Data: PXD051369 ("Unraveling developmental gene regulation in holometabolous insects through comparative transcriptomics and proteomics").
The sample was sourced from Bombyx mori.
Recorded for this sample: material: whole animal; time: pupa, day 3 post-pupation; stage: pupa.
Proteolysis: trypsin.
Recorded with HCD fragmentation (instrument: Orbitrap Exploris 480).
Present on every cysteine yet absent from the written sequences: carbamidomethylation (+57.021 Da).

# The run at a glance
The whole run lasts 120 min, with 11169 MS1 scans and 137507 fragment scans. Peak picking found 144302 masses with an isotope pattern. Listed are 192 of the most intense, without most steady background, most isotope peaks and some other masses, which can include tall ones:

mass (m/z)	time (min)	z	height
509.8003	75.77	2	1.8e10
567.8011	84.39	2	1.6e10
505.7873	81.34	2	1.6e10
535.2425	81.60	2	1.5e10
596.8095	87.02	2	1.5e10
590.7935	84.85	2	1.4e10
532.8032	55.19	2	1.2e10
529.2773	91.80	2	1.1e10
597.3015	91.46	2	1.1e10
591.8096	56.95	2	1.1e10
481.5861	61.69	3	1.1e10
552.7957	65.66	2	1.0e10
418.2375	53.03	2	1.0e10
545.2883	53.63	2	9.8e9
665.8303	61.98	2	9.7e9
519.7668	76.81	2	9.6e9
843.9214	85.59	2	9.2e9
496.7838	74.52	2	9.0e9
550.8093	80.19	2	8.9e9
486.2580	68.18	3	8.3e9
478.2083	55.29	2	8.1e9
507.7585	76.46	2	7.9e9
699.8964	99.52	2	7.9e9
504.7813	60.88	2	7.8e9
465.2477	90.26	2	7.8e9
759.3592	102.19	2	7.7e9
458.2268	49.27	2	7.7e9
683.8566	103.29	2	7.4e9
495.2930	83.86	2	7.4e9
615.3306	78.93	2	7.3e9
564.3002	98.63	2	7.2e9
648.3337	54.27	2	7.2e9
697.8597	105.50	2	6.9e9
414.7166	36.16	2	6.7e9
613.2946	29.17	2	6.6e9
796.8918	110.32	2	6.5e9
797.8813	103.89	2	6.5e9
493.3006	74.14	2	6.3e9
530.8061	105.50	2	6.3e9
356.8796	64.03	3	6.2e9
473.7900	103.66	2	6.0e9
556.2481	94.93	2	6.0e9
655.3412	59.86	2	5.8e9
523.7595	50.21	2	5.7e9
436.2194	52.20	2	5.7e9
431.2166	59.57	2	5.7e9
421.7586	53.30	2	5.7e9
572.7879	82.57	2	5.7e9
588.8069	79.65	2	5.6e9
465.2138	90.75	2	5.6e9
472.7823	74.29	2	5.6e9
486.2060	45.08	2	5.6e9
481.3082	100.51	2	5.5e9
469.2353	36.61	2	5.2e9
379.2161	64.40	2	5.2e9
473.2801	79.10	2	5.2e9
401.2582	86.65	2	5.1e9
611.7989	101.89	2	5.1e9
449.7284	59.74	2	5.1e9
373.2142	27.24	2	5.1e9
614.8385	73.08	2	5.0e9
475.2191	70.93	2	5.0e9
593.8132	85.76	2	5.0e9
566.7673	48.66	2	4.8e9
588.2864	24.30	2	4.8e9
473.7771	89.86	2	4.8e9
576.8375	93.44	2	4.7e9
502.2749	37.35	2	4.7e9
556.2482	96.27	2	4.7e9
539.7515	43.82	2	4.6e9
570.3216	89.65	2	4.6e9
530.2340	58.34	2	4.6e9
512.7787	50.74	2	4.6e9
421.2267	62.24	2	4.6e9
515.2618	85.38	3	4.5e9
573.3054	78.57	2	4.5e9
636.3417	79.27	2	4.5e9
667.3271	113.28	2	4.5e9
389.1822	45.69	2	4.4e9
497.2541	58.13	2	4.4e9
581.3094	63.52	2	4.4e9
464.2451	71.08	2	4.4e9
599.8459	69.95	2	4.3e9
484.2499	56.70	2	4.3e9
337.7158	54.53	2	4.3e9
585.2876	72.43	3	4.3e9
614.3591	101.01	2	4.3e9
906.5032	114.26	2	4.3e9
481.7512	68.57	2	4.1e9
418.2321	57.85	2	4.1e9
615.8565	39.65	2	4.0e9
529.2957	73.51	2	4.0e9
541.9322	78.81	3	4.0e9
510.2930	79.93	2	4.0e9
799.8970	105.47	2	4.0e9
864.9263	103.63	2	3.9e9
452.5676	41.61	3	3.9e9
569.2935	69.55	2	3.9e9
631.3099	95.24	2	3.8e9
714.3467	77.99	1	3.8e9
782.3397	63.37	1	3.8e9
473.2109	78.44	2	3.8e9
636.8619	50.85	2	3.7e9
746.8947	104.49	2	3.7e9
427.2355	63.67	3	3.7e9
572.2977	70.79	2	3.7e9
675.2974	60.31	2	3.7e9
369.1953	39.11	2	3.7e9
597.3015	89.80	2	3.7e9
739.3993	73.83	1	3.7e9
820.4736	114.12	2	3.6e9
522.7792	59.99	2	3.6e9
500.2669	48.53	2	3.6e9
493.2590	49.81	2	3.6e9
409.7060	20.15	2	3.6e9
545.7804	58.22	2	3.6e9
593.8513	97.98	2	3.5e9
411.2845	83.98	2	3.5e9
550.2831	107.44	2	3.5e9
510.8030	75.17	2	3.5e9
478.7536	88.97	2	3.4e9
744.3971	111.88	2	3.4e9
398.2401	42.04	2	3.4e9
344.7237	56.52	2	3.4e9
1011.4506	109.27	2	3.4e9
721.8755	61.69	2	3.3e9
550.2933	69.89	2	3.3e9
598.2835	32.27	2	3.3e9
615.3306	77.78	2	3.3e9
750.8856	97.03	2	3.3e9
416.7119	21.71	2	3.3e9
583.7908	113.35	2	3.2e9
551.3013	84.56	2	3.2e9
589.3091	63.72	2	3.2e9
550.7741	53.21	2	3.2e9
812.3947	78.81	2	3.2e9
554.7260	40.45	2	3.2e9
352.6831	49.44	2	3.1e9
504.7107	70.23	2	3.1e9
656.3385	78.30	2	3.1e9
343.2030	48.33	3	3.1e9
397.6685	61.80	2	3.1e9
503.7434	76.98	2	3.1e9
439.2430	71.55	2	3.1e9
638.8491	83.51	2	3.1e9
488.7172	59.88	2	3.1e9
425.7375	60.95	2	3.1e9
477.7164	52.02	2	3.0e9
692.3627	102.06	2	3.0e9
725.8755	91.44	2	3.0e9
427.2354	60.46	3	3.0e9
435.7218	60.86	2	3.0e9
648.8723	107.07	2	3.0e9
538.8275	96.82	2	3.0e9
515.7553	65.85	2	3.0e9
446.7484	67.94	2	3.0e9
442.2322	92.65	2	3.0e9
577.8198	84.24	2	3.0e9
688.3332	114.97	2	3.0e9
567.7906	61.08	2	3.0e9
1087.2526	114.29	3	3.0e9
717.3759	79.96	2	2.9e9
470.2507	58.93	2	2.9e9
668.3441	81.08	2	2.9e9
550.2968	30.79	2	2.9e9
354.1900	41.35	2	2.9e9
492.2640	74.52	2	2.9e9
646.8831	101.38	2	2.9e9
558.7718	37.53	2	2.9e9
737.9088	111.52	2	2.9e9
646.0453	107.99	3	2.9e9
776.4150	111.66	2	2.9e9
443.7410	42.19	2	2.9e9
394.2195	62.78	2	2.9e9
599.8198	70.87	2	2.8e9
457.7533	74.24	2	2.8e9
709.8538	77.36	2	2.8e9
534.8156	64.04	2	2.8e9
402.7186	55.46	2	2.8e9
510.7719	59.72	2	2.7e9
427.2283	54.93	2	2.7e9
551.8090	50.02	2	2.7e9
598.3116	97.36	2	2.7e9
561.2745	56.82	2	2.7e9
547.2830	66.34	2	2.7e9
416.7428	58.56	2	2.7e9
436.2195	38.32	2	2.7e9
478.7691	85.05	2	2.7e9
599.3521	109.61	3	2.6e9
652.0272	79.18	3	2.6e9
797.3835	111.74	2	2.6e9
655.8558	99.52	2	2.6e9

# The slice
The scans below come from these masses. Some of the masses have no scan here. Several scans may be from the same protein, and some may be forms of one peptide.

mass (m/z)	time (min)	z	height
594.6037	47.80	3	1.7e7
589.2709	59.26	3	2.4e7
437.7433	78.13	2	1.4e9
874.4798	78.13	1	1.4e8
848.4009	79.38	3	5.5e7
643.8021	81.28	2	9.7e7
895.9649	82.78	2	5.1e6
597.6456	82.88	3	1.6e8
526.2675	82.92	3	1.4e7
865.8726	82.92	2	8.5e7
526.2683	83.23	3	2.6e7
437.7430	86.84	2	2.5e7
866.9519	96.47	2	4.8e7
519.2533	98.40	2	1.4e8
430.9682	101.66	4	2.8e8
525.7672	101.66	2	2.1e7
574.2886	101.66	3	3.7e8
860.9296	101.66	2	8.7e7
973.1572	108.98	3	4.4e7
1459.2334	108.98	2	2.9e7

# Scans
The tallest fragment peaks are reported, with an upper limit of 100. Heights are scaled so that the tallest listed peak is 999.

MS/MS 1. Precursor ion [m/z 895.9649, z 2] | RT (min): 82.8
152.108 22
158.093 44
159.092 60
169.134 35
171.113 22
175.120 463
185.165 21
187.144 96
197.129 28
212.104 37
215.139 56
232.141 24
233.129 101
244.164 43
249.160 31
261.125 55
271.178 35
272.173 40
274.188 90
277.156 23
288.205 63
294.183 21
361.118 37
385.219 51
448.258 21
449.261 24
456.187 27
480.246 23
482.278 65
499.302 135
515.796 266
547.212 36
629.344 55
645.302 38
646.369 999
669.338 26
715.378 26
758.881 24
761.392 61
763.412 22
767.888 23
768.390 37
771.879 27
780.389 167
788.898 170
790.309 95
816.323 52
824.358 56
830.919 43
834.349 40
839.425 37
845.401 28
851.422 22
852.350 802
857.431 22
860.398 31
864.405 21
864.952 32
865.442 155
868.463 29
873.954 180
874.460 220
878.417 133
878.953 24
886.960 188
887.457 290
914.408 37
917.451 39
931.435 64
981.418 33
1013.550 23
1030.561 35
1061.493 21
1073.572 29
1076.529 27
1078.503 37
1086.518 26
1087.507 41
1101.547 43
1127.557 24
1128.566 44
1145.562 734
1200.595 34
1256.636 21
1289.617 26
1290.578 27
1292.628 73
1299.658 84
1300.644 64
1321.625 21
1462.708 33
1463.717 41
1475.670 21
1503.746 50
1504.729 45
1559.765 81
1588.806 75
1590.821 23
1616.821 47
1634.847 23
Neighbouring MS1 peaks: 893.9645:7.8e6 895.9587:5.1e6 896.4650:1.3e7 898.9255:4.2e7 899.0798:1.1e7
Best match: LTPYGNDRLDFPNIR (99%)
Protein: Phenoloxidase subunit 1 (Q27451)
Ions assigned: {"158.09": "y_1-17", "175.12": "y_1", "187.14": "a_2", "197.13": "b_2-18", "212.10": "int(PN)", "215.14": "b_2", "233.13": "int(PY-28)", "261.13": "int(PY)", "271.18": "y_2-17", "288.21": "y_2", "294.18": "b_3-18", "385.22": "y_3-17", "482.28": "y_4-17", "499.30": "y_4", "515.80": "y_8^2", "547.21": "int(PYGND)", "629.34": "y_5-17", "646.37": "y_5", "761.39": "y_6", "780.39": "y_13-17^2", "788.90": "y_13^2", "830.92": "y_14-17^2", "839.43": "y_14^2", "886.96": "prec-18^2", "887.46": "prec-17^2", "917.45": "b_8", "1013.55": "y_8-17", "1127.56": "b_10-18", "1145.56": "b_10", "1292.63": "b_11", "1299.66": "y_11-17", "1462.71": "y_12-17", "1463.72": "y_12-17 M+1", "1503.75": "b_13", "1559.77": "y_13-17", "1616.82": "b_14"}

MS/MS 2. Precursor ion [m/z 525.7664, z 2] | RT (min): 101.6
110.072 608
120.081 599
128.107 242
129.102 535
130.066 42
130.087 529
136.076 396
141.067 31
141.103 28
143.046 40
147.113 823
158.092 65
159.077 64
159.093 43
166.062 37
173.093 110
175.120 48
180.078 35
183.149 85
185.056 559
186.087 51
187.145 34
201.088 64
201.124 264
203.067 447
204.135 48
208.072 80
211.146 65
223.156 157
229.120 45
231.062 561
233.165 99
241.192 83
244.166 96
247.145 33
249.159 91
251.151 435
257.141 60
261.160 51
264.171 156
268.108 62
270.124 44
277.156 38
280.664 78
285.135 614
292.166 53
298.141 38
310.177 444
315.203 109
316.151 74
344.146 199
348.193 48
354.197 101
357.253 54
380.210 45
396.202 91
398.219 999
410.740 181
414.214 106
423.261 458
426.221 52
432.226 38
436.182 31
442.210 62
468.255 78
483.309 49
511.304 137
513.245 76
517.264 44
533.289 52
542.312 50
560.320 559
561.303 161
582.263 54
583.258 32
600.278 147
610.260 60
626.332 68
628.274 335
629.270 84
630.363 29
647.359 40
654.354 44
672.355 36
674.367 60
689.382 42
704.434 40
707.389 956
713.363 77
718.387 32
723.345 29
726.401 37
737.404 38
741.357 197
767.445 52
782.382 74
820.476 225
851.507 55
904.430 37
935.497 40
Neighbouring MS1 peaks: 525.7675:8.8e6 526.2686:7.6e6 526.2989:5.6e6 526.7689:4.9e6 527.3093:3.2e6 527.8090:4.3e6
Best match: DDIFHLYK (99%)
Protein: Phenoloxidase subunit 1 (Q27451)
Ions assigned: {"110.07": "Imm-H", "120.08": "Imm-F", "129.10": "y_1-18", "130.09": "y_1-17", "136.08": "Imm-Y", "147.11": "y_1", "201.12": "int(DI-28)", "203.07": "a_2", "223.16": "int(HL-28)", "229.12": "int(DI)", "231.06": "b_2", "233.17": "int(IF-28)", "249.16": "int(LY-28)", "251.15": "int(HL)", "257.14": "int(FH-28)", "261.16": "int(IF)", "277.16": "int(LY)", "280.66": "y_4^2", "285.14": "int(FH)", "292.17": "y_2-18", "310.18": "y_2", "316.15": "a_3", "344.15": "b_3", "354.20": "y_5^2", "398.22": "int(IFH)", "410.74": "y_6^2", "414.21": "int(HLY)", "423.26": "y_3", "468.26": "y_7^2", "511.30": "int(IFHL)", "513.25": "int(DIFH)", "542.31": "y_4-18", "560.32": "y_4", "600.28": "a_5", "610.26": "b_5-18", "628.27": "b_5", "707.39": "y_5", "713.36": "a_6", "723.35": "b_6-18", "741.36": "b_6", "820.48": "y_6", "904.43": "b_7", "935.50": "y_7"}

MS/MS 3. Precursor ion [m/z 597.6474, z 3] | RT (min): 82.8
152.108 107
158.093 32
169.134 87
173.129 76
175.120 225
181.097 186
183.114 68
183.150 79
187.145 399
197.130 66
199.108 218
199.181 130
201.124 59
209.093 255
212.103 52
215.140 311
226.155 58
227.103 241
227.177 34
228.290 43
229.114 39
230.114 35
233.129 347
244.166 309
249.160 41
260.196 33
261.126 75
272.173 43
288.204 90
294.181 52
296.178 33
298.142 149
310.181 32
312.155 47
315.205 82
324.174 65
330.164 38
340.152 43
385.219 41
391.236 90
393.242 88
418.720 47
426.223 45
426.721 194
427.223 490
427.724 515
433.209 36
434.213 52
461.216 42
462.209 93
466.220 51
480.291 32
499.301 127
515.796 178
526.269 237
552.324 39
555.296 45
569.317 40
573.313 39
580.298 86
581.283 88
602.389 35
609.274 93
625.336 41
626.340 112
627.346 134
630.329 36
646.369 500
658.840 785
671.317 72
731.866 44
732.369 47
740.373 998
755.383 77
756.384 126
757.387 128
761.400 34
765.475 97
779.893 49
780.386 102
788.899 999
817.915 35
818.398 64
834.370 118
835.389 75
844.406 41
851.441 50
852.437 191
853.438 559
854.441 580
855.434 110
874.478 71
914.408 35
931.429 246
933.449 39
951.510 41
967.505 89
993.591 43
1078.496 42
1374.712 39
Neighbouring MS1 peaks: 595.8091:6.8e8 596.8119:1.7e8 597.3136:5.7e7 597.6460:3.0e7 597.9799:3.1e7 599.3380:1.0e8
The same neutral mass as scan 1, at another charge and at about the same time. Shared peaks include scan 1's b_2, y_1, y_2, y_4, y_5, y_6, y_8^2 and y_13^2.
Best match: LTPYGNDRLDFPNIR (99%)
Protein: Phenoloxidase subunit 1 (Q27451)
Ions assigned: {"158.09": "y_1-17", "175.12": "y_1", "187.15": "a_2", "197.13": "b_2-18", "215.14": "b_2", "288.20": "y_2", "294.18": "b_3-18", "385.22": "y_3-17", "499.30": "y_4", "515.80": "y_8^2", "526.27": "y_13^3", "573.31": "y_9^2", "630.33": "y_10^2", "646.37": "y_5", "658.84": "y_11^2", "731.87": "y_12-17^2", "732.37": "y_12-17^2 M+1", "740.37": "y_12^2", "761.40": "y_6", "779.89": "y_13-18^2", "780.39": "y_13-17^2", "788.90": "y_13^2", "874.48": "y_7"}

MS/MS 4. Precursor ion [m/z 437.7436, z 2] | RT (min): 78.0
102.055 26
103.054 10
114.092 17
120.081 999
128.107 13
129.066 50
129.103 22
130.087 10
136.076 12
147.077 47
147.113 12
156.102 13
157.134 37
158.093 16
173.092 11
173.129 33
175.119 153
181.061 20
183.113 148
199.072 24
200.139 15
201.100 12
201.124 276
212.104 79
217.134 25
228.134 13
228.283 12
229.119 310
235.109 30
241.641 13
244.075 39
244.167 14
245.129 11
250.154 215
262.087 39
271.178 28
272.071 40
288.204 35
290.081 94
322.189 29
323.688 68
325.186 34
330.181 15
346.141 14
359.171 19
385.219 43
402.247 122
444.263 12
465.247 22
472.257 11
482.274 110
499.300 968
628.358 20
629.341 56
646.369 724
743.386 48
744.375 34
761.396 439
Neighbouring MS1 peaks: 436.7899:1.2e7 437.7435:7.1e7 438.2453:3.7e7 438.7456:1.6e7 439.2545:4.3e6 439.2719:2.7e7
Against scan 1, this peptide measures about 916.44 Da lighter. Recurring here: that scan's y_1, y_2, y_4, y_5 and y_6. Shifted by that mass: that scan's b_10 to 229.12 (b_2 here).
Best match: LDFPNIR (99%)
Protein: Phenoloxidase subunit 1 (Q27451)
Ions assigned: {"120.08": "Imm-F", "158.09": "y_1-17", "175.12": "y_1", "200.14": "int(NI-28)", "201.12": "a_2", "212.10": "int(PN)", "217.13": "int(FP-28)", "228.13": "int(NI)", "229.12": "b_2", "241.64": "y_4-17^2", "245.13": "int(FP)", "250.15": "y_4^2", "271.18": "y_2-17", "288.20": "y_2", "323.69": "y_5^2", "325.19": "int(PNI)", "359.17": "int(FPN)", "385.22": "y_3-17", "402.25": "y_3", "472.26": "int(FPNI)", "482.27": "y_4-17", "499.30": "y_4", "629.34": "y_5-17", "646.37": "y_5", "743.39": "y_6-18", "744.38": "y_6-17", "761.40": "y_6"}

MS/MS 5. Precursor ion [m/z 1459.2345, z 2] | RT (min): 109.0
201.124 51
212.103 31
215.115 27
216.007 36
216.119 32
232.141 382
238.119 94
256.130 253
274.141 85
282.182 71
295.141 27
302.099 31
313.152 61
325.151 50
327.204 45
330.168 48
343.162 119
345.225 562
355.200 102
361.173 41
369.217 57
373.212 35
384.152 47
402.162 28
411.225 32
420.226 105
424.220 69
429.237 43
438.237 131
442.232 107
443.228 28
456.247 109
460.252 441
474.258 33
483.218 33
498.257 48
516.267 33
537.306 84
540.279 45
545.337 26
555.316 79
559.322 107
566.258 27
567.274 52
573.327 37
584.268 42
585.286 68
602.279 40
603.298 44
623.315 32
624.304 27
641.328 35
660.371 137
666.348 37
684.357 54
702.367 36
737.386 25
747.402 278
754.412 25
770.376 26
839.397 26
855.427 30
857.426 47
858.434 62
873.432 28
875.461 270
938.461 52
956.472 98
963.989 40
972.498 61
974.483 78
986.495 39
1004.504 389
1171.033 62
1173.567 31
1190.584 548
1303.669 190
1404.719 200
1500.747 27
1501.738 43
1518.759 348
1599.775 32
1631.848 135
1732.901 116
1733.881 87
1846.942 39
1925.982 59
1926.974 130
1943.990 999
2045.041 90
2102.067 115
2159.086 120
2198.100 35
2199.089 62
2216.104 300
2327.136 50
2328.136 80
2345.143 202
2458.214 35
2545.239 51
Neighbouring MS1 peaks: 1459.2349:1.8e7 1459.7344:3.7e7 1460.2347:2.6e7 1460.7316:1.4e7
Best match: VSSVSIEGGGTPNTLNTLWEQSTVDLGR (99%)
Protein: Phenoloxidase subunit 1 (Q27451)
Ions assigned: {"201.12": "int(SI)", "212.10": "int(PN)", "215.12": "y_2-17", "232.14": "y_2", "256.13": "b_3-18", "274.14": "b_3", "295.14": "int(TPN-18)", "313.15": "int(TPN)", "330.17": "int(SIE)", "345.23": "y_3", "355.20": "b_4-18", "361.17": "int(SSVS)", "373.21": "b_4", "429.24": "int(VSIE)", "442.23": "b_5-18", "443.23": "y_4-17", "460.25": "y_4", "540.28": "int(PNTLN)", "555.32": "b_6-18", "559.32": "y_5", "573.33": "b_6", "641.33": "int(PNTLNT)", "660.37": "y_6", "684.36": "b_7-18", "702.37": "b_7", "747.40": "y_7", "855.43": "b_10-18", "858.43": "y_8-17", "873.43": "b_10", "875.46": "y_8", "956.47": "b_11-18", "963.99": "y_17-17^2", "972.50": "y_17^2", "974.48": "b_11", "986.50": "y_9-18", "1004.50": "y_9", "1173.57": "y_10-17", "1190.58": "y_10", "1303.67": "y_11", "1404.72": "y_12", "1500.75": "y_13-18", "1501.74": "y_13-17", "1518.76": "y_13", "1631.85": "y_14", "1732.90": "y_15", "1846.94": "y_16", "1925.98": "y_17-18", "1926.97": "y_17-17", "1943.99": "y_17", "2045.04": "y_18", "2102.07": "y_19", "2159.09": "y_20", "2198.10": "y_21-18", "2199.09": "y_21-17", "2216.10": "y_21", "2327.14": "y_22-18", "2328.14": "y_22-17", "2345.14": "y_22", "2458.21": "b_24"}

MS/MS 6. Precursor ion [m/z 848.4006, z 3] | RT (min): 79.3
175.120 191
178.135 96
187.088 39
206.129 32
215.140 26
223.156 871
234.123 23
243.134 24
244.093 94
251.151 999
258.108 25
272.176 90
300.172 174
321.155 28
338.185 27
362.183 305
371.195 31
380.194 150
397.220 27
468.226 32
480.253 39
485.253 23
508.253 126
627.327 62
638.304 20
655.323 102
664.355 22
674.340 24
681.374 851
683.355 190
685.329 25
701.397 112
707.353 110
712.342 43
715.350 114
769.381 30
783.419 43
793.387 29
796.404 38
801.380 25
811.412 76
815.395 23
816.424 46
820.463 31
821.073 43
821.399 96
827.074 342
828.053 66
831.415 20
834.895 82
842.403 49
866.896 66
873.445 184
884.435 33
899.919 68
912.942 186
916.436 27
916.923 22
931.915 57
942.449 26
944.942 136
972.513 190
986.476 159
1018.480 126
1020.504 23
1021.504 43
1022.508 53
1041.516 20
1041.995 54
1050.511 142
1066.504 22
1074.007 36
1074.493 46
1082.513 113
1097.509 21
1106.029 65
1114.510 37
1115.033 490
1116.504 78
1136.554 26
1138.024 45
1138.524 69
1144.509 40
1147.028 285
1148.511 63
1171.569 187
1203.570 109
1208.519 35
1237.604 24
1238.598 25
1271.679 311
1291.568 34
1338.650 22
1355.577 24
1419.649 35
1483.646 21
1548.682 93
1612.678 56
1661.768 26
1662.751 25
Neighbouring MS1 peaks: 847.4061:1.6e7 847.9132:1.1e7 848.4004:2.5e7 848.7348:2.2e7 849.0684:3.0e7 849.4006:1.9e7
Best match: HLEQFGVMGDSATAM[+15.9949]RDPVFYR (80%); else HLEQFGVM[+15.9949]GDSATAMRDPVFYR (20%)
Protein: Phenoloxidase subunit 1 (Q27451)
Ions assigned for the first candidate: {"175.12": "y_1", "215.14": "int(LE-28)", "223.16": "a_2", "243.13": "int(LE)", "251.15": "b_2", "258.11": "int(EQ)", "321.16": "y_2-17", "338.19": "y_2", "362.18": "b_3-18", "371.20": "int(LEQ)", "380.19": "b_3", "468.23": "y_3-17", "485.25": "y_3", "508.25": "b_4", "627.33": "a_5", "655.32": "b_5", "664.36": "y_5-17", "681.37": "y_5", "683.36": "y_12-64^2", "712.34": "b_6", "715.35": "y_12^2", "769.38": "y_14-64^2", "783.42": "a_7", "796.40": "y_6", "801.38": "y_14^2", "811.41": "b_7", "827.07": "prec-64^3", "834.90": "y_15-64^2", "842.40": "prec-18^3", "866.90": "y_15^2", "884.44": "y_16-64^2", "912.94": "y_17-64^2", "916.44": "y_16^2", "931.92": "b_17^2", "942.45": "b_8", "944.94": "y_17^2", "986.48": "y_18-64^2", "1018.48": "y_18^2", "1050.51": "y_19-64^2", "1082.51": "y_19^2", "1114.51": "b_10", "1115.03": "y_20-64^2", "1138.02": "y_20-18^2", "1138.52": "y_20-17^2", "1147.03": "y_20^2", "1171.57": "y_21-64^2", "1203.57": "y_21^2"}

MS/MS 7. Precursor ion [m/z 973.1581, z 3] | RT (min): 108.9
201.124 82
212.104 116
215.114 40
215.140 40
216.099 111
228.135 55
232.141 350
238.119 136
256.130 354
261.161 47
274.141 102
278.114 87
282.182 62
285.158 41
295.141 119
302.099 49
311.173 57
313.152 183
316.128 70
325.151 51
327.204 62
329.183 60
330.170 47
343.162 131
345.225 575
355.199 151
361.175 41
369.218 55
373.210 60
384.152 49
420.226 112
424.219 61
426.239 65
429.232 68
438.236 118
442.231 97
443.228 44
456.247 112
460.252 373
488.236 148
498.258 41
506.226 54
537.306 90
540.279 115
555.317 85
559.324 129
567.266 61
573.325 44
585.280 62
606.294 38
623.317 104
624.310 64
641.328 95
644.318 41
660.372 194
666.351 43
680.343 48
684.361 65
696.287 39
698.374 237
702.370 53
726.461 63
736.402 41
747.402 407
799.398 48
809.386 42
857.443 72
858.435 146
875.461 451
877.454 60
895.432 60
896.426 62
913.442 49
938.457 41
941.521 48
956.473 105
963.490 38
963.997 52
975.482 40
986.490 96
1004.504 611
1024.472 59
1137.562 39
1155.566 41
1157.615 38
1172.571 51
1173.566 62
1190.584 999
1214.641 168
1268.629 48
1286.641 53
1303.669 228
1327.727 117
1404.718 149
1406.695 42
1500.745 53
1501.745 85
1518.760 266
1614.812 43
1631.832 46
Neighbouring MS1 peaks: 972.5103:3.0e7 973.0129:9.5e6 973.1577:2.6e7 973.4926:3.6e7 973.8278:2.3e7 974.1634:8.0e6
The same neutral mass as scan 5, at another charge and at about the same time. Shared peaks include that scan's y_7, y_8, y_9, y_10, y_11, y_12, y_13 and y_14.
Best match: VSSVSIEGGGTPNTLNTLWEQSTVDLGR (99%)
Protein: Phenoloxidase subunit 1 (Q27451)
Ions assigned: {"201.12": "int(SI)", "212.10": "int(PN)", "215.11": "y_2-17", "215.14": "int(TL)", "216.10": "int(NT)", "228.14": "int(LN)", "232.14": "y_2", "256.13": "b_3-18", "274.14": "b_3", "295.14": "int(TPN-18)", "311.17": "int(NTL-18)", "313.15": "int(TPN)", "316.13": "int(WE)", "329.18": "int(NTL)", "330.17": "int(SIE)", "345.23": "y_3", "355.20": "b_4-18", "361.18": "int(SSVS)", "373.21": "b_4", "426.24": "int(PNTL)", "429.23": "y_8-18^2", "438.24": "y_8^2", "442.23": "b_5-18", "443.23": "y_4-17", "460.25": "y_4", "540.28": "int(PNTLN)", "555.32": "b_6-18", "559.32": "y_5", "573.33": "b_6", "641.33": "int(PNTLNT)", "660.37": "y_6", "684.36": "b_7-18", "702.37": "b_7", "747.40": "y_7", "857.44": "y_8-18", "858.44": "y_8-17", "875.46": "y_8", "956.47": "b_11-18", "963.49": "y_17-18^2", "964.00": "y_17-18^2 M+1", "986.49": "y_9-18", "1004.50": "y_9", "1172.57": "y_10-18", "1173.57": "y_10-17", "1190.58": "y_10", "1303.67": "y_11", "1404.72": "y_12", "1500.75": "y_13-18", "1501.75": "y_13-17", "1518.76": "y_13", "1614.81": "b_17", "1631.83": "y_14"}

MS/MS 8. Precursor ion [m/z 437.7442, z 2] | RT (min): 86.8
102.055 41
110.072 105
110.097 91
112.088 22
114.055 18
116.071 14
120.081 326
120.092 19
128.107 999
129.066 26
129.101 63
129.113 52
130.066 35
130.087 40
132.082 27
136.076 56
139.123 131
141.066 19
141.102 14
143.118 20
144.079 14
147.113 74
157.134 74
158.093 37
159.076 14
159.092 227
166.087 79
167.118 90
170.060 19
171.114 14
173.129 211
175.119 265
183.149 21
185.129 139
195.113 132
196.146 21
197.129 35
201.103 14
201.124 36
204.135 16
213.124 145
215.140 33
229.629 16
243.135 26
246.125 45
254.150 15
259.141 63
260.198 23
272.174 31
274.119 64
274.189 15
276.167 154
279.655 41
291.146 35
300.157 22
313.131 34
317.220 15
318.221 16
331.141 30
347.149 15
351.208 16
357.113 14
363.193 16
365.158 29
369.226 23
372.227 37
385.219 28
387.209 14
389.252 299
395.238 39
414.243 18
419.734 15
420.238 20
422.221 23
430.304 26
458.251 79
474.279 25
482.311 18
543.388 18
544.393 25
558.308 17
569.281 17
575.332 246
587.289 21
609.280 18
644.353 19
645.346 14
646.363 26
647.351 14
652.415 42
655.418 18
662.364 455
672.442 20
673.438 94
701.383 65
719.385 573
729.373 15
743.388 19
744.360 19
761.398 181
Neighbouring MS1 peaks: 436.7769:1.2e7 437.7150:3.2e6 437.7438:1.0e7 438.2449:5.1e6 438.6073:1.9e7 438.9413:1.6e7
Same precursor as scan 4, but 9 min later. Shared peaks include that scan's y_1, y_5 and y_6.
Best match: LDFPNIR (90%)
Protein: Phenoloxidase subunit 1 (Q27451)
Ions assigned: {"112.09": "Imm-R-17", "120.08": "Imm-F", "129.11": "Imm-R", "158.09": "y_1-17", "175.12": "y_1", "201.12": "a_2", "385.22": "y_3-17", "569.28": "b_5-18", "587.29": "b_5", "646.36": "y_5", "743.39": "y_6-18", "744.36": "y_6-17", "761.40": "y_6"}

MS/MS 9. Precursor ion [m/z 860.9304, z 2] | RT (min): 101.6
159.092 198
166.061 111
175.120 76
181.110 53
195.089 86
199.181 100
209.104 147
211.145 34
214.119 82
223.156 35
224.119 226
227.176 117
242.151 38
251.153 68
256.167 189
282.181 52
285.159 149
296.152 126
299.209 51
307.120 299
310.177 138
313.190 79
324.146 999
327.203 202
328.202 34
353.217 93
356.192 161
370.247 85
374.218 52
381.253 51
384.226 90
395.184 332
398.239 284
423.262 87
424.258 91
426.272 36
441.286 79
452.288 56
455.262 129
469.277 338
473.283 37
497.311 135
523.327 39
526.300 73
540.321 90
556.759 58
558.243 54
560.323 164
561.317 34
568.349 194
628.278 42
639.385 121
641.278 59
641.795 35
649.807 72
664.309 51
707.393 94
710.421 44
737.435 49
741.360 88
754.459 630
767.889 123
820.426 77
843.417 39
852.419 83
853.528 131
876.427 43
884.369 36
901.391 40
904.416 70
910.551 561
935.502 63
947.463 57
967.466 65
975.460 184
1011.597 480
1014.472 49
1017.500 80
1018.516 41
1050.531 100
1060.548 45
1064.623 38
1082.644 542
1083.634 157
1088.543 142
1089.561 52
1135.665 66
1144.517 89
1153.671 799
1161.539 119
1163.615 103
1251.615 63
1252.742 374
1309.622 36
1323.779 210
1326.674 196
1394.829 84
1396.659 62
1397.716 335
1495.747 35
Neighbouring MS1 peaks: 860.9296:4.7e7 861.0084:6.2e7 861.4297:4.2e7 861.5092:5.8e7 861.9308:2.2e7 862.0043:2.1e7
Against scan 2, the neutral mass is about 670.33 Da heavier. The two peak together, so the shorter may have broken off the longer in the ion source. Recurring here: scan 2's y_2, y_3, y_4, y_5 and y_7. Moved by the same mass: scan 2's b_2 to 901.39 (b_7 here), b_3 to 1014.47 (b_8 here).
Best match: WHAYIDDIFHLYK (99%)
Protein: Phenoloxidase subunit 1 (Q27451)
Ions assigned: {"159.09": "Imm-W", "296.15": "a_2", "310.18": "y_2", "324.15": "b_2", "395.18": "b_3", "423.26": "y_3", "558.24": "b_4", "560.32": "y_4", "649.81": "b_10^2", "707.39": "y_5", "767.89": "y_12^2", "852.42": "prec-17^2", "901.39": "b_7", "935.50": "y_7", "1014.47": "b_8", "1050.53": "y_8", "1161.54": "b_9", "1163.62": "y_9", "1326.67": "y_10", "1397.72": "y_11"}
Probably co-isolated: AALAAAVAATGVPALVQAR [z=2] - y_1 175.12, b_3 256.17, b_4 327.20, y_3 374.22, b_5 398.24, b_6 469.28, y_4 473.28, b_7 568.35, b_8 639.39, b_9 710.42, y_7 754.46, y_8 853.53, y_9 910.55, y_10 1011.60, y_12 1153.67, y_13 1252.74, y_14 1323.78

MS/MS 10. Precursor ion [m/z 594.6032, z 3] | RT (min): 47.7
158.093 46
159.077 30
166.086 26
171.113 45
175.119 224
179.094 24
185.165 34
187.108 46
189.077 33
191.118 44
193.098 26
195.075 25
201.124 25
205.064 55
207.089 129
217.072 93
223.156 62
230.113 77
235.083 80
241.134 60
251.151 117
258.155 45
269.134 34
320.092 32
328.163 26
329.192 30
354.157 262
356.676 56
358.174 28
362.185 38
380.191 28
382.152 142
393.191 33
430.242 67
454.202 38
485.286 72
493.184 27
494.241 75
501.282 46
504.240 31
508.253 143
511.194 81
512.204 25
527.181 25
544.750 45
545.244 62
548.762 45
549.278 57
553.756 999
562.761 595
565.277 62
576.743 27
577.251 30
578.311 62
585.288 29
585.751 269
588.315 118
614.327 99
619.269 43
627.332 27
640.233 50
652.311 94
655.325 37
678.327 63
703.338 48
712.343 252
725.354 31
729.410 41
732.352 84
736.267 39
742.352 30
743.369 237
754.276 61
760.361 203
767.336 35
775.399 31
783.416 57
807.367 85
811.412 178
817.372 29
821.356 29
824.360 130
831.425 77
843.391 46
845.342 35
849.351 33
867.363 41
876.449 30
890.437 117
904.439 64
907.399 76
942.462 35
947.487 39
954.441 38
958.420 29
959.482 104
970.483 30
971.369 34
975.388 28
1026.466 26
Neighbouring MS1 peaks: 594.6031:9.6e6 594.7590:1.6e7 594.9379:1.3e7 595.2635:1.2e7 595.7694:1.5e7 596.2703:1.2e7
Best match: HLEQFGVM[+15.9949]GDSATAM[+15.9949]R (99%)
Protein: Phenoloxidase subunit 1 (Q27451)
Ions assigned: {"158.09": "y_1-17", "175.12": "y_1", "223.16": "a_2", "251.15": "b_2", "258.16": "y_2-64", "320.09": "int(M[+15.9949]GD)", "328.16": "b_5^2", "329.19": "y_3-64", "356.68": "b_6^2", "362.19": "b_3-18", "380.19": "b_3", "393.19": "y_3", "430.24": "y_4-64", "494.24": "y_4", "501.28": "y_5-64", "508.25": "b_4", "565.28": "y_5", "588.32": "y_6-64", "652.31": "y_6", "655.33": "b_5", "703.34": "y_7-64", "712.34": "b_6", "760.36": "y_8-64", "767.34": "y_7", "783.42": "a_7", "811.41": "b_7", "824.36": "y_8", "907.40": "y_9-64"}

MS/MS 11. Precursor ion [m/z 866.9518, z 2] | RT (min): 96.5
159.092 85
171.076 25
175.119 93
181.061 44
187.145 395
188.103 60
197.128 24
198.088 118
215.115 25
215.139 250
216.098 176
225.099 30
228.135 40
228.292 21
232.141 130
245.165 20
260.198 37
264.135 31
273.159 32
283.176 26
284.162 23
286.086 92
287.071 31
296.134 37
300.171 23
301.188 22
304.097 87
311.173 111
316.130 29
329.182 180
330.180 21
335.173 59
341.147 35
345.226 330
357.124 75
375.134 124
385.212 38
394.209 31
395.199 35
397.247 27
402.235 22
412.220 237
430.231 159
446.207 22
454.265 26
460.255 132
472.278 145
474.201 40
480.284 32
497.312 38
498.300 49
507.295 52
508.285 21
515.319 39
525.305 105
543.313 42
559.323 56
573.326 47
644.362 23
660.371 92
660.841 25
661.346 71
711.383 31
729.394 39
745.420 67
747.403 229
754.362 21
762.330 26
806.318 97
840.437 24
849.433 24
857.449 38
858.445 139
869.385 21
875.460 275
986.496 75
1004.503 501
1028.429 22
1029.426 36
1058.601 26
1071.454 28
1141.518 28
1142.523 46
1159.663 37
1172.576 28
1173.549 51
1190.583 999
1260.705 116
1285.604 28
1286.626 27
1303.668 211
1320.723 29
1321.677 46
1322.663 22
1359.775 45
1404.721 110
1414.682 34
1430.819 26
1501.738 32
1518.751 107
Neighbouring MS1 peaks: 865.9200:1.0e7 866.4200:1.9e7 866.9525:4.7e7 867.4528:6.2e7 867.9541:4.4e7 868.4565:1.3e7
Compared with scan 7, the neutral mass is about 1184.56 Da lighter. Shared peaks include scan 7's y_6, y_7, y_8, y_9, y_10, y_11, y_12 and y_13.
Best match: TLNTLWEQSTVDLGR (99%)
Protein: Phenoloxidase subunit 1 (Q27451)
Ions assigned: {"159.09": "Imm-W", "175.12": "y_1", "187.15": "a_2", "188.10": "int(NT-28)", "197.13": "b_2-18", "198.09": "int(NT-18)", "215.12": "y_2-17", "215.14": "b_2", "216.10": "int(NT)", "228.14": "int(LN)", "232.14": "y_2", "300.17": "int(LW)", "301.19": "a_3", "311.17": "b_3-18", "316.13": "int(WE)", "329.18": "b_3", "345.23": "y_3", "385.21": "int(VDLG)", "402.24": "a_4", "412.22": "b_4-18", "430.23": "b_4", "460.26": "y_4", "515.32": "a_5", "525.31": "b_5-18", "543.31": "b_5", "559.32": "y_5", "660.37": "y_6", "711.38": "b_6-18", "729.39": "b_6", "747.40": "y_7", "857.45": "y_8-18", "858.45": "b_7", "875.46": "y_8", "986.50": "b_8", "1004.50": "y_9", "1172.58": "y_10-18", "1173.55": "y_10-17", "1190.58": "y_10", "1303.67": "y_11", "1404.72": "y_12", "1518.75": "y_13"}

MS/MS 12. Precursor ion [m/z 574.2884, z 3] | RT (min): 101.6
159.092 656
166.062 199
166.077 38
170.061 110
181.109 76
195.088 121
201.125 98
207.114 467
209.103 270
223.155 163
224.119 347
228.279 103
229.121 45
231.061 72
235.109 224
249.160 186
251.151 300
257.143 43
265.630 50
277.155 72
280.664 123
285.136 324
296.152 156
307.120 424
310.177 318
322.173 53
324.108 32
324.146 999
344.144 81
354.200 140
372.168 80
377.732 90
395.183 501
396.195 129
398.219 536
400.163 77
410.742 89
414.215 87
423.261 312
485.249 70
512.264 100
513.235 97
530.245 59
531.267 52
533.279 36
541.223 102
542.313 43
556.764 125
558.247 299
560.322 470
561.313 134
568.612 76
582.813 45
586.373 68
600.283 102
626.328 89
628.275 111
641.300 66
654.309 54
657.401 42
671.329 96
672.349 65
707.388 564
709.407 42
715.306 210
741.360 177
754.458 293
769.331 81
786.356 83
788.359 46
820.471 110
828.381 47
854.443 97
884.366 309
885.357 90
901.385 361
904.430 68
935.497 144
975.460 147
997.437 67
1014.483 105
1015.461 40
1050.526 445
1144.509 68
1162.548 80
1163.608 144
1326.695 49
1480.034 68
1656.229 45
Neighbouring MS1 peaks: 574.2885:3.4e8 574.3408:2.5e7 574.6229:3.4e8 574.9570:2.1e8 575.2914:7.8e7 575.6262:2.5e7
Same neutral mass as scan 9, in a different charge state and at about the same time. Recurring here: scan 9's b_7, y_2, y_3, y_4, y_5, y_7, y_8 and y_9.
Best match: WHAYIDDIFHLYK (99%)
Protein: Phenoloxidase subunit 1 (Q27451)
Ions assigned: {"159.09": "Imm-W", "181.11": "int(HA-28)", "201.13": "int(ID-28)", "207.11": "int(AY-28)", "209.10": "int(HA)", "223.16": "int(HL-28)", "229.12": "int(ID)", "231.06": "int(DD)", "235.11": "int(AY)", "249.16": "int(YI-28)", "251.15": "int(HL)", "277.16": "int(YI)", "280.66": "y_4^2", "285.14": "int(FH)", "296.15": "a_2", "310.18": "y_2", "324.15": "b_2", "344.14": "int(IDD)", "354.20": "y_5^2", "372.17": "int(HAY)", "395.18": "b_3", "398.22": "int(IFH)", "410.74": "y_6^2", "414.22": "int(HLY)", "423.26": "y_3", "485.25": "int(HAYI)", "512.26": "y_12^3", "558.25": "b_4", "560.32": "y_4", "568.61": "prec-17^3", "671.33": "b_5", "707.39": "y_5", "786.36": "b_6", "820.47": "y_6", "901.39": "b_7", "935.50": "y_7", "1050.53": "y_8", "1163.61": "y_9"}

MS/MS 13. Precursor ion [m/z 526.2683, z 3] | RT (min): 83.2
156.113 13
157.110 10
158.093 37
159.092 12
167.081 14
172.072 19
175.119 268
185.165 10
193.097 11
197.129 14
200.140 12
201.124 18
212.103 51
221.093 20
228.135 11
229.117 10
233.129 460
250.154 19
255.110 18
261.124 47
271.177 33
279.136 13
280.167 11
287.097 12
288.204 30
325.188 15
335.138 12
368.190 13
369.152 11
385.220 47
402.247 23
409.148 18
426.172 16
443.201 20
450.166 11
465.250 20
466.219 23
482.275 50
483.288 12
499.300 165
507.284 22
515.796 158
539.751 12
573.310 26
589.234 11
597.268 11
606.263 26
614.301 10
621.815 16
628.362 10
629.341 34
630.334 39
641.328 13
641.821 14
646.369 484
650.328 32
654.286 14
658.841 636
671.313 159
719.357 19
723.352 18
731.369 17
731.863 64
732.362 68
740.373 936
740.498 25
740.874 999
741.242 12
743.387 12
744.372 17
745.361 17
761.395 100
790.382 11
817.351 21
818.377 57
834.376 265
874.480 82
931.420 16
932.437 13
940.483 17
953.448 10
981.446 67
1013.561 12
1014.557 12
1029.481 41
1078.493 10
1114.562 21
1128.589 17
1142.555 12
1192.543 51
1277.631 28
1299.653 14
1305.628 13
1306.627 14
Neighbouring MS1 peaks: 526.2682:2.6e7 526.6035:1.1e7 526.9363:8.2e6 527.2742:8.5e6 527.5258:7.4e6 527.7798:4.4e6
Compared with scan 1, this peptide measures about 214.13 Da lighter. Shared peaks include scan 1's y_1, y_2, y_4, y_5, y_6 and y_8^2. Shifted by that mass: that scan's b_11 to 1078.49 (b_9 here).
Best match: PYGNDRLDFPNIR (99%)
Protein: Phenoloxidase subunit 1 (Q27451)
Ions assigned: {"157.11": "y_1-18", "158.09": "y_1-17", "172.07": "int(GN)", "175.12": "y_1", "193.10": "int(YG-28)", "200.14": "int(NI-28)", "201.12": "int(LD-28)", "212.10": "int(PN)", "221.09": "int(YG)", "228.14": "int(NI)", "229.12": "int(LD)", "233.13": "a_2", "250.15": "y_4^2", "261.12": "b_2", "271.18": "y_2-17", "287.10": "int(GND)", "288.20": "y_2", "325.19": "int(PNI)", "335.14": "int(YGN)", "385.22": "y_3-17", "402.25": "y_3", "443.20": "int(GNDR)", "450.17": "int(YGND)", "466.22": "b_8^2", "482.28": "y_4-17", "499.30": "y_4", "507.28": "y_8-17^2", "515.80": "y_8^2", "539.75": "b_9^2", "573.31": "y_9^2", "621.82": "y_10-17^2", "629.34": "y_5-17", "630.33": "y_10^2", "646.37": "y_5", "650.33": "y_11-17^2", "658.84": "y_11^2", "731.37": "y_12-18^2", "731.86": "y_12-17^2", "732.36": "y_12-17^2 M+1", "740.37": "y_12^2", "740.87": "y_12^2 M+1", "743.39": "y_6-18", "744.37": "y_6-17", "761.40": "y_6", "874.48": "y_7", "1013.56": "y_8-17", "1014.56": "y_8-17 M+1", "1078.49": "b_9", "1128.59": "y_9-17", "1299.65": "y_11-17"}

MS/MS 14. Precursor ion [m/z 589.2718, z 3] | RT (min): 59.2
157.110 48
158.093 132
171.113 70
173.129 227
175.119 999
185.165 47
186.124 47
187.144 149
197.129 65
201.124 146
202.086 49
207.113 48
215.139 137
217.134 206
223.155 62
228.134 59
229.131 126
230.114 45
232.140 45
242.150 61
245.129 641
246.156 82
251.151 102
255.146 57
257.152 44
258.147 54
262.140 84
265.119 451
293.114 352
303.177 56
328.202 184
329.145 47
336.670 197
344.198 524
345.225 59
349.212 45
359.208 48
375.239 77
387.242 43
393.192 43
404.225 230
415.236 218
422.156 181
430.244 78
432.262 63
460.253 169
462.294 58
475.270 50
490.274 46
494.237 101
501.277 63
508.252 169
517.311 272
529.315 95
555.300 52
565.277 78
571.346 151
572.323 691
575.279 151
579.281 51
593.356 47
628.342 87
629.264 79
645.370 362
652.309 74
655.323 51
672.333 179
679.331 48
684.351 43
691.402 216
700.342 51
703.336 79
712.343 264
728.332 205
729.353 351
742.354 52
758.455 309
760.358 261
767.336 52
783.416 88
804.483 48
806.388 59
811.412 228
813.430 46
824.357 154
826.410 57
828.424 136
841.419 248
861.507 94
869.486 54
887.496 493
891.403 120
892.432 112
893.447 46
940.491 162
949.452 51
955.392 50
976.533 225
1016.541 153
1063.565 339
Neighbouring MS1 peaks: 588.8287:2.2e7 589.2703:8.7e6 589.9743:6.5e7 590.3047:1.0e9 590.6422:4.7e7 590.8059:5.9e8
Against scan 10, the neutral mass is about 15.99 Da lighter. The peaks in common include scan 10's b_7, y_1, y_3, y_4, y_5, y_6, y_7 and y_8.
Best match: HLEQFGVMGDSATAM[+15.9949]R (99%)
Protein: Phenoloxidase subunit 1 (Q27451)
Ions assigned: {"157.11": "y_1-18", "158.09": "y_1-17", "175.12": "y_1", "223.16": "a_2", "251.15": "b_2", "393.19": "y_3", "430.24": "y_4-64", "494.24": "y_4", "501.28": "y_5-64", "508.25": "b_4", "565.28": "y_5", "652.31": "y_6", "655.32": "b_5", "684.35": "a_6", "703.34": "y_7-64", "712.34": "b_6", "760.36": "y_8-64", "767.34": "y_7", "783.42": "a_7", "811.41": "b_7", "824.36": "y_8", "891.40": "y_9-64", "955.39": "y_9"}

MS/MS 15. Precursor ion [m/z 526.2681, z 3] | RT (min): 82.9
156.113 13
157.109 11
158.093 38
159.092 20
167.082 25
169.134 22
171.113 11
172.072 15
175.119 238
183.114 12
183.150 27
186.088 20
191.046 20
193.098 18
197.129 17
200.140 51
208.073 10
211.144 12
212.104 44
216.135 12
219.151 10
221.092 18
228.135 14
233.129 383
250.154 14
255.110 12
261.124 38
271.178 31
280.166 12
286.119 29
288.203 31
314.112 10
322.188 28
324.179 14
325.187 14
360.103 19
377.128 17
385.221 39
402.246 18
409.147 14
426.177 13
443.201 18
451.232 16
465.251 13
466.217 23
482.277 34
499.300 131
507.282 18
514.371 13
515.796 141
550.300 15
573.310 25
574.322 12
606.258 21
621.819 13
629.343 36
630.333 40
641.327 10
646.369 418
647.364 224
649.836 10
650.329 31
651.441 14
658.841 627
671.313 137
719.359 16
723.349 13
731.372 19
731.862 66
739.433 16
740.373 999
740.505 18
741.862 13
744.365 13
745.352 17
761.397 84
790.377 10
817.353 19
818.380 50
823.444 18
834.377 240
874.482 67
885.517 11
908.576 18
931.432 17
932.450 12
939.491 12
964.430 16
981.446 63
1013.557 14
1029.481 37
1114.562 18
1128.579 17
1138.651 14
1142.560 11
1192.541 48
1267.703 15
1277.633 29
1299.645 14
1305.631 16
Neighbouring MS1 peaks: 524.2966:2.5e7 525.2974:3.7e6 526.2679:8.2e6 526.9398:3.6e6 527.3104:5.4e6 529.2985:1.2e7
Same precursor as scan 13 and at about the same time. Shared peaks include scan 13's y_5, y_6, y_7, y_8^2, y_9^2, y_10^2, y_11^2 and y_12^2.
Best match: PYGNDRLDFPNIR (99%)
Protein: Phenoloxidase subunit 1 (Q27451)
Ions assigned: {"157.11": "y_1-18", "158.09": "y_1-17", "172.07": "int(GN)", "175.12": "y_1", "193.10": "int(YG-28)", "200.14": "int(NI-28)", "212.10": "int(PN)", "221.09": "int(YG)", "228.14": "int(NI)", "233.13": "a_2", "250.15": "y_4^2", "261.12": "b_2", "271.18": "y_2-17", "288.20": "y_2", "325.19": "int(PNI)", "385.22": "y_3-17", "402.25": "y_3", "443.20": "int(GNDR)", "466.22": "b_8^2", "482.28": "y_4-17", "499.30": "y_4", "507.28": "y_8-17^2", "515.80": "y_8^2", "573.31": "y_9^2", "621.82": "y_10-17^2", "629.34": "y_5-17", "630.33": "y_10^2", "646.37": "y_5", "649.84": "y_11-18^2", "650.33": "y_11-17^2", "658.84": "y_11^2", "731.37": "y_12-18^2", "731.86": "y_12-17^2", "740.37": "y_12^2", "744.37": "y_6-17", "761.40": "y_6", "874.48": "y_7", "931.43": "b_8", "1013.56": "y_8-17", "1128.58": "y_9-17", "1299.65": "y_11-17"}

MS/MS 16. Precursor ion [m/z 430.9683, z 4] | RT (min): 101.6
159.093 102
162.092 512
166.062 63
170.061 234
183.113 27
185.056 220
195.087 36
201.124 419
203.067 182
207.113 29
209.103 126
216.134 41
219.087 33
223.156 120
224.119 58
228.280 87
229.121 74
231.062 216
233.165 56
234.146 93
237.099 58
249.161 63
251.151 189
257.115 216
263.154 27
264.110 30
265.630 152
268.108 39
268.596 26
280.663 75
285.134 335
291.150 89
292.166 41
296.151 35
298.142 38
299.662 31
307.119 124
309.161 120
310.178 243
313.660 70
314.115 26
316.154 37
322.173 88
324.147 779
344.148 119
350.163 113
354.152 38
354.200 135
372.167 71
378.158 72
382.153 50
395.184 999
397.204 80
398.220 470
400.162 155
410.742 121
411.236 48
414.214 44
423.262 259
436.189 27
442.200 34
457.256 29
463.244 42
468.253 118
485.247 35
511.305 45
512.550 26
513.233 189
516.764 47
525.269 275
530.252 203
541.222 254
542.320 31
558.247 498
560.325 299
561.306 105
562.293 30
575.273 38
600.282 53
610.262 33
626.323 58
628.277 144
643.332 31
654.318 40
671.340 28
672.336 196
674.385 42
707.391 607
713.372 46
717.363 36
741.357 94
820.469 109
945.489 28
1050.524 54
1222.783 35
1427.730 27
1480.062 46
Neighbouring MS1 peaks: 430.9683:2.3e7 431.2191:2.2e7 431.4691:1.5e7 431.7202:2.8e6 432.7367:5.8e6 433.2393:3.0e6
The same neutral mass as scan 12, in a different charge state and at about the same time. The peaks in common include that scan's y_3, y_4, y_4^2, y_5, y_5^2, y_6, y_6^2 and y_8.
Best match: WHAYIDDIFHLYK (99%)
Protein: Phenoloxidase subunit 1 (Q27451)
Ions assigned: {"159.09": "Imm-W", "280.66": "y_4^2", "292.17": "y_2-18", "296.15": "a_2", "310.18": "y_2", "324.15": "b_2", "344.15": "int(IDD)", "354.20": "y_5^2", "372.17": "int(HAY)", "395.18": "b_3", "398.22": "int(IFH)", "410.74": "y_6^2", "414.21": "int(HLY)", "423.26": "y_3", "468.25": "y_7^2", "511.31": "int(IFHL)", "516.76": "y_8-18^2", "530.25": "a_4", "558.25": "b_4", "560.33": "y_4", "671.34": "b_5", "707.39": "y_5", "820.47": "y_6", "1050.52": "y_8"}

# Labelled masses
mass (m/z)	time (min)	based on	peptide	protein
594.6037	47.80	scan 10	HLEQFGVM[+15.9949]GDSATAM[+15.9949]R	Phenoloxidase subunit 1 (Q27451)
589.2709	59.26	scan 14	HLEQFGVMGDSATAM[+15.9949]R	Phenoloxidase subunit 1 (Q27451)
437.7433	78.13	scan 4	LDFPNIR	Phenoloxidase subunit 1 (Q27451)
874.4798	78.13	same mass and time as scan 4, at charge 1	LDFPNIR	Phenoloxidase subunit 1 (Q27451)
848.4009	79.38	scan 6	HLEQFGVMGDSATAM[+15.9949]RDPVFYR (site uncertain)	Phenoloxidase subunit 1 (Q27451)
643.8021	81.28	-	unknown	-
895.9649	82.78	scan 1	LTPYGNDRLDFPNIR	Phenoloxidase subunit 1 (Q27451)
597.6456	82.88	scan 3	LTPYGNDRLDFPNIR	Phenoloxidase subunit 1 (Q27451)
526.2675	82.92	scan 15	PYGNDRLDFPNIR	Phenoloxidase subunit 1 (Q27451)
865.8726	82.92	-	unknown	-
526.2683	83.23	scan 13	PYGNDRLDFPNIR	Phenoloxidase subunit 1 (Q27451)
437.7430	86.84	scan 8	LDFPNIR	Phenoloxidase subunit 1 (Q27451)
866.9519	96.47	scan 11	TLNTLWEQSTVDLGR	Phenoloxidase subunit 1 (Q27451)
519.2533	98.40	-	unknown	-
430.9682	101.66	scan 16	WHAYIDDIFHLYK	Phenoloxidase subunit 1 (Q27451)
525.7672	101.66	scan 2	DDIFHLYK	Phenoloxidase subunit 1 (Q27451)
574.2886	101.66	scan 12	WHAYIDDIFHLYK	Phenoloxidase subunit 1 (Q27451)
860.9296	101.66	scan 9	WHAYIDDIFHLYK	Phenoloxidase subunit 1 (Q27451)
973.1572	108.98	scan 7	VSSVSIEGGGTPNTLNTLWEQSTVDLGR	Phenoloxidase subunit 1 (Q27451)
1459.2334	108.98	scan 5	VSSVSIEGGGTPNTLNTLWEQSTVDLGR	Phenoloxidase subunit 1 (Q27451)

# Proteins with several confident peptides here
- Scans 1, 2, 3, 4, 5, 6, 7, 8, 9, 10, 11, 12, 13, 14, 15 and 16: 9 peptides of Phenoloxidase subunit 1 (Q27451). These scans cover residues 383-417 and 420-462 of its 685 residues.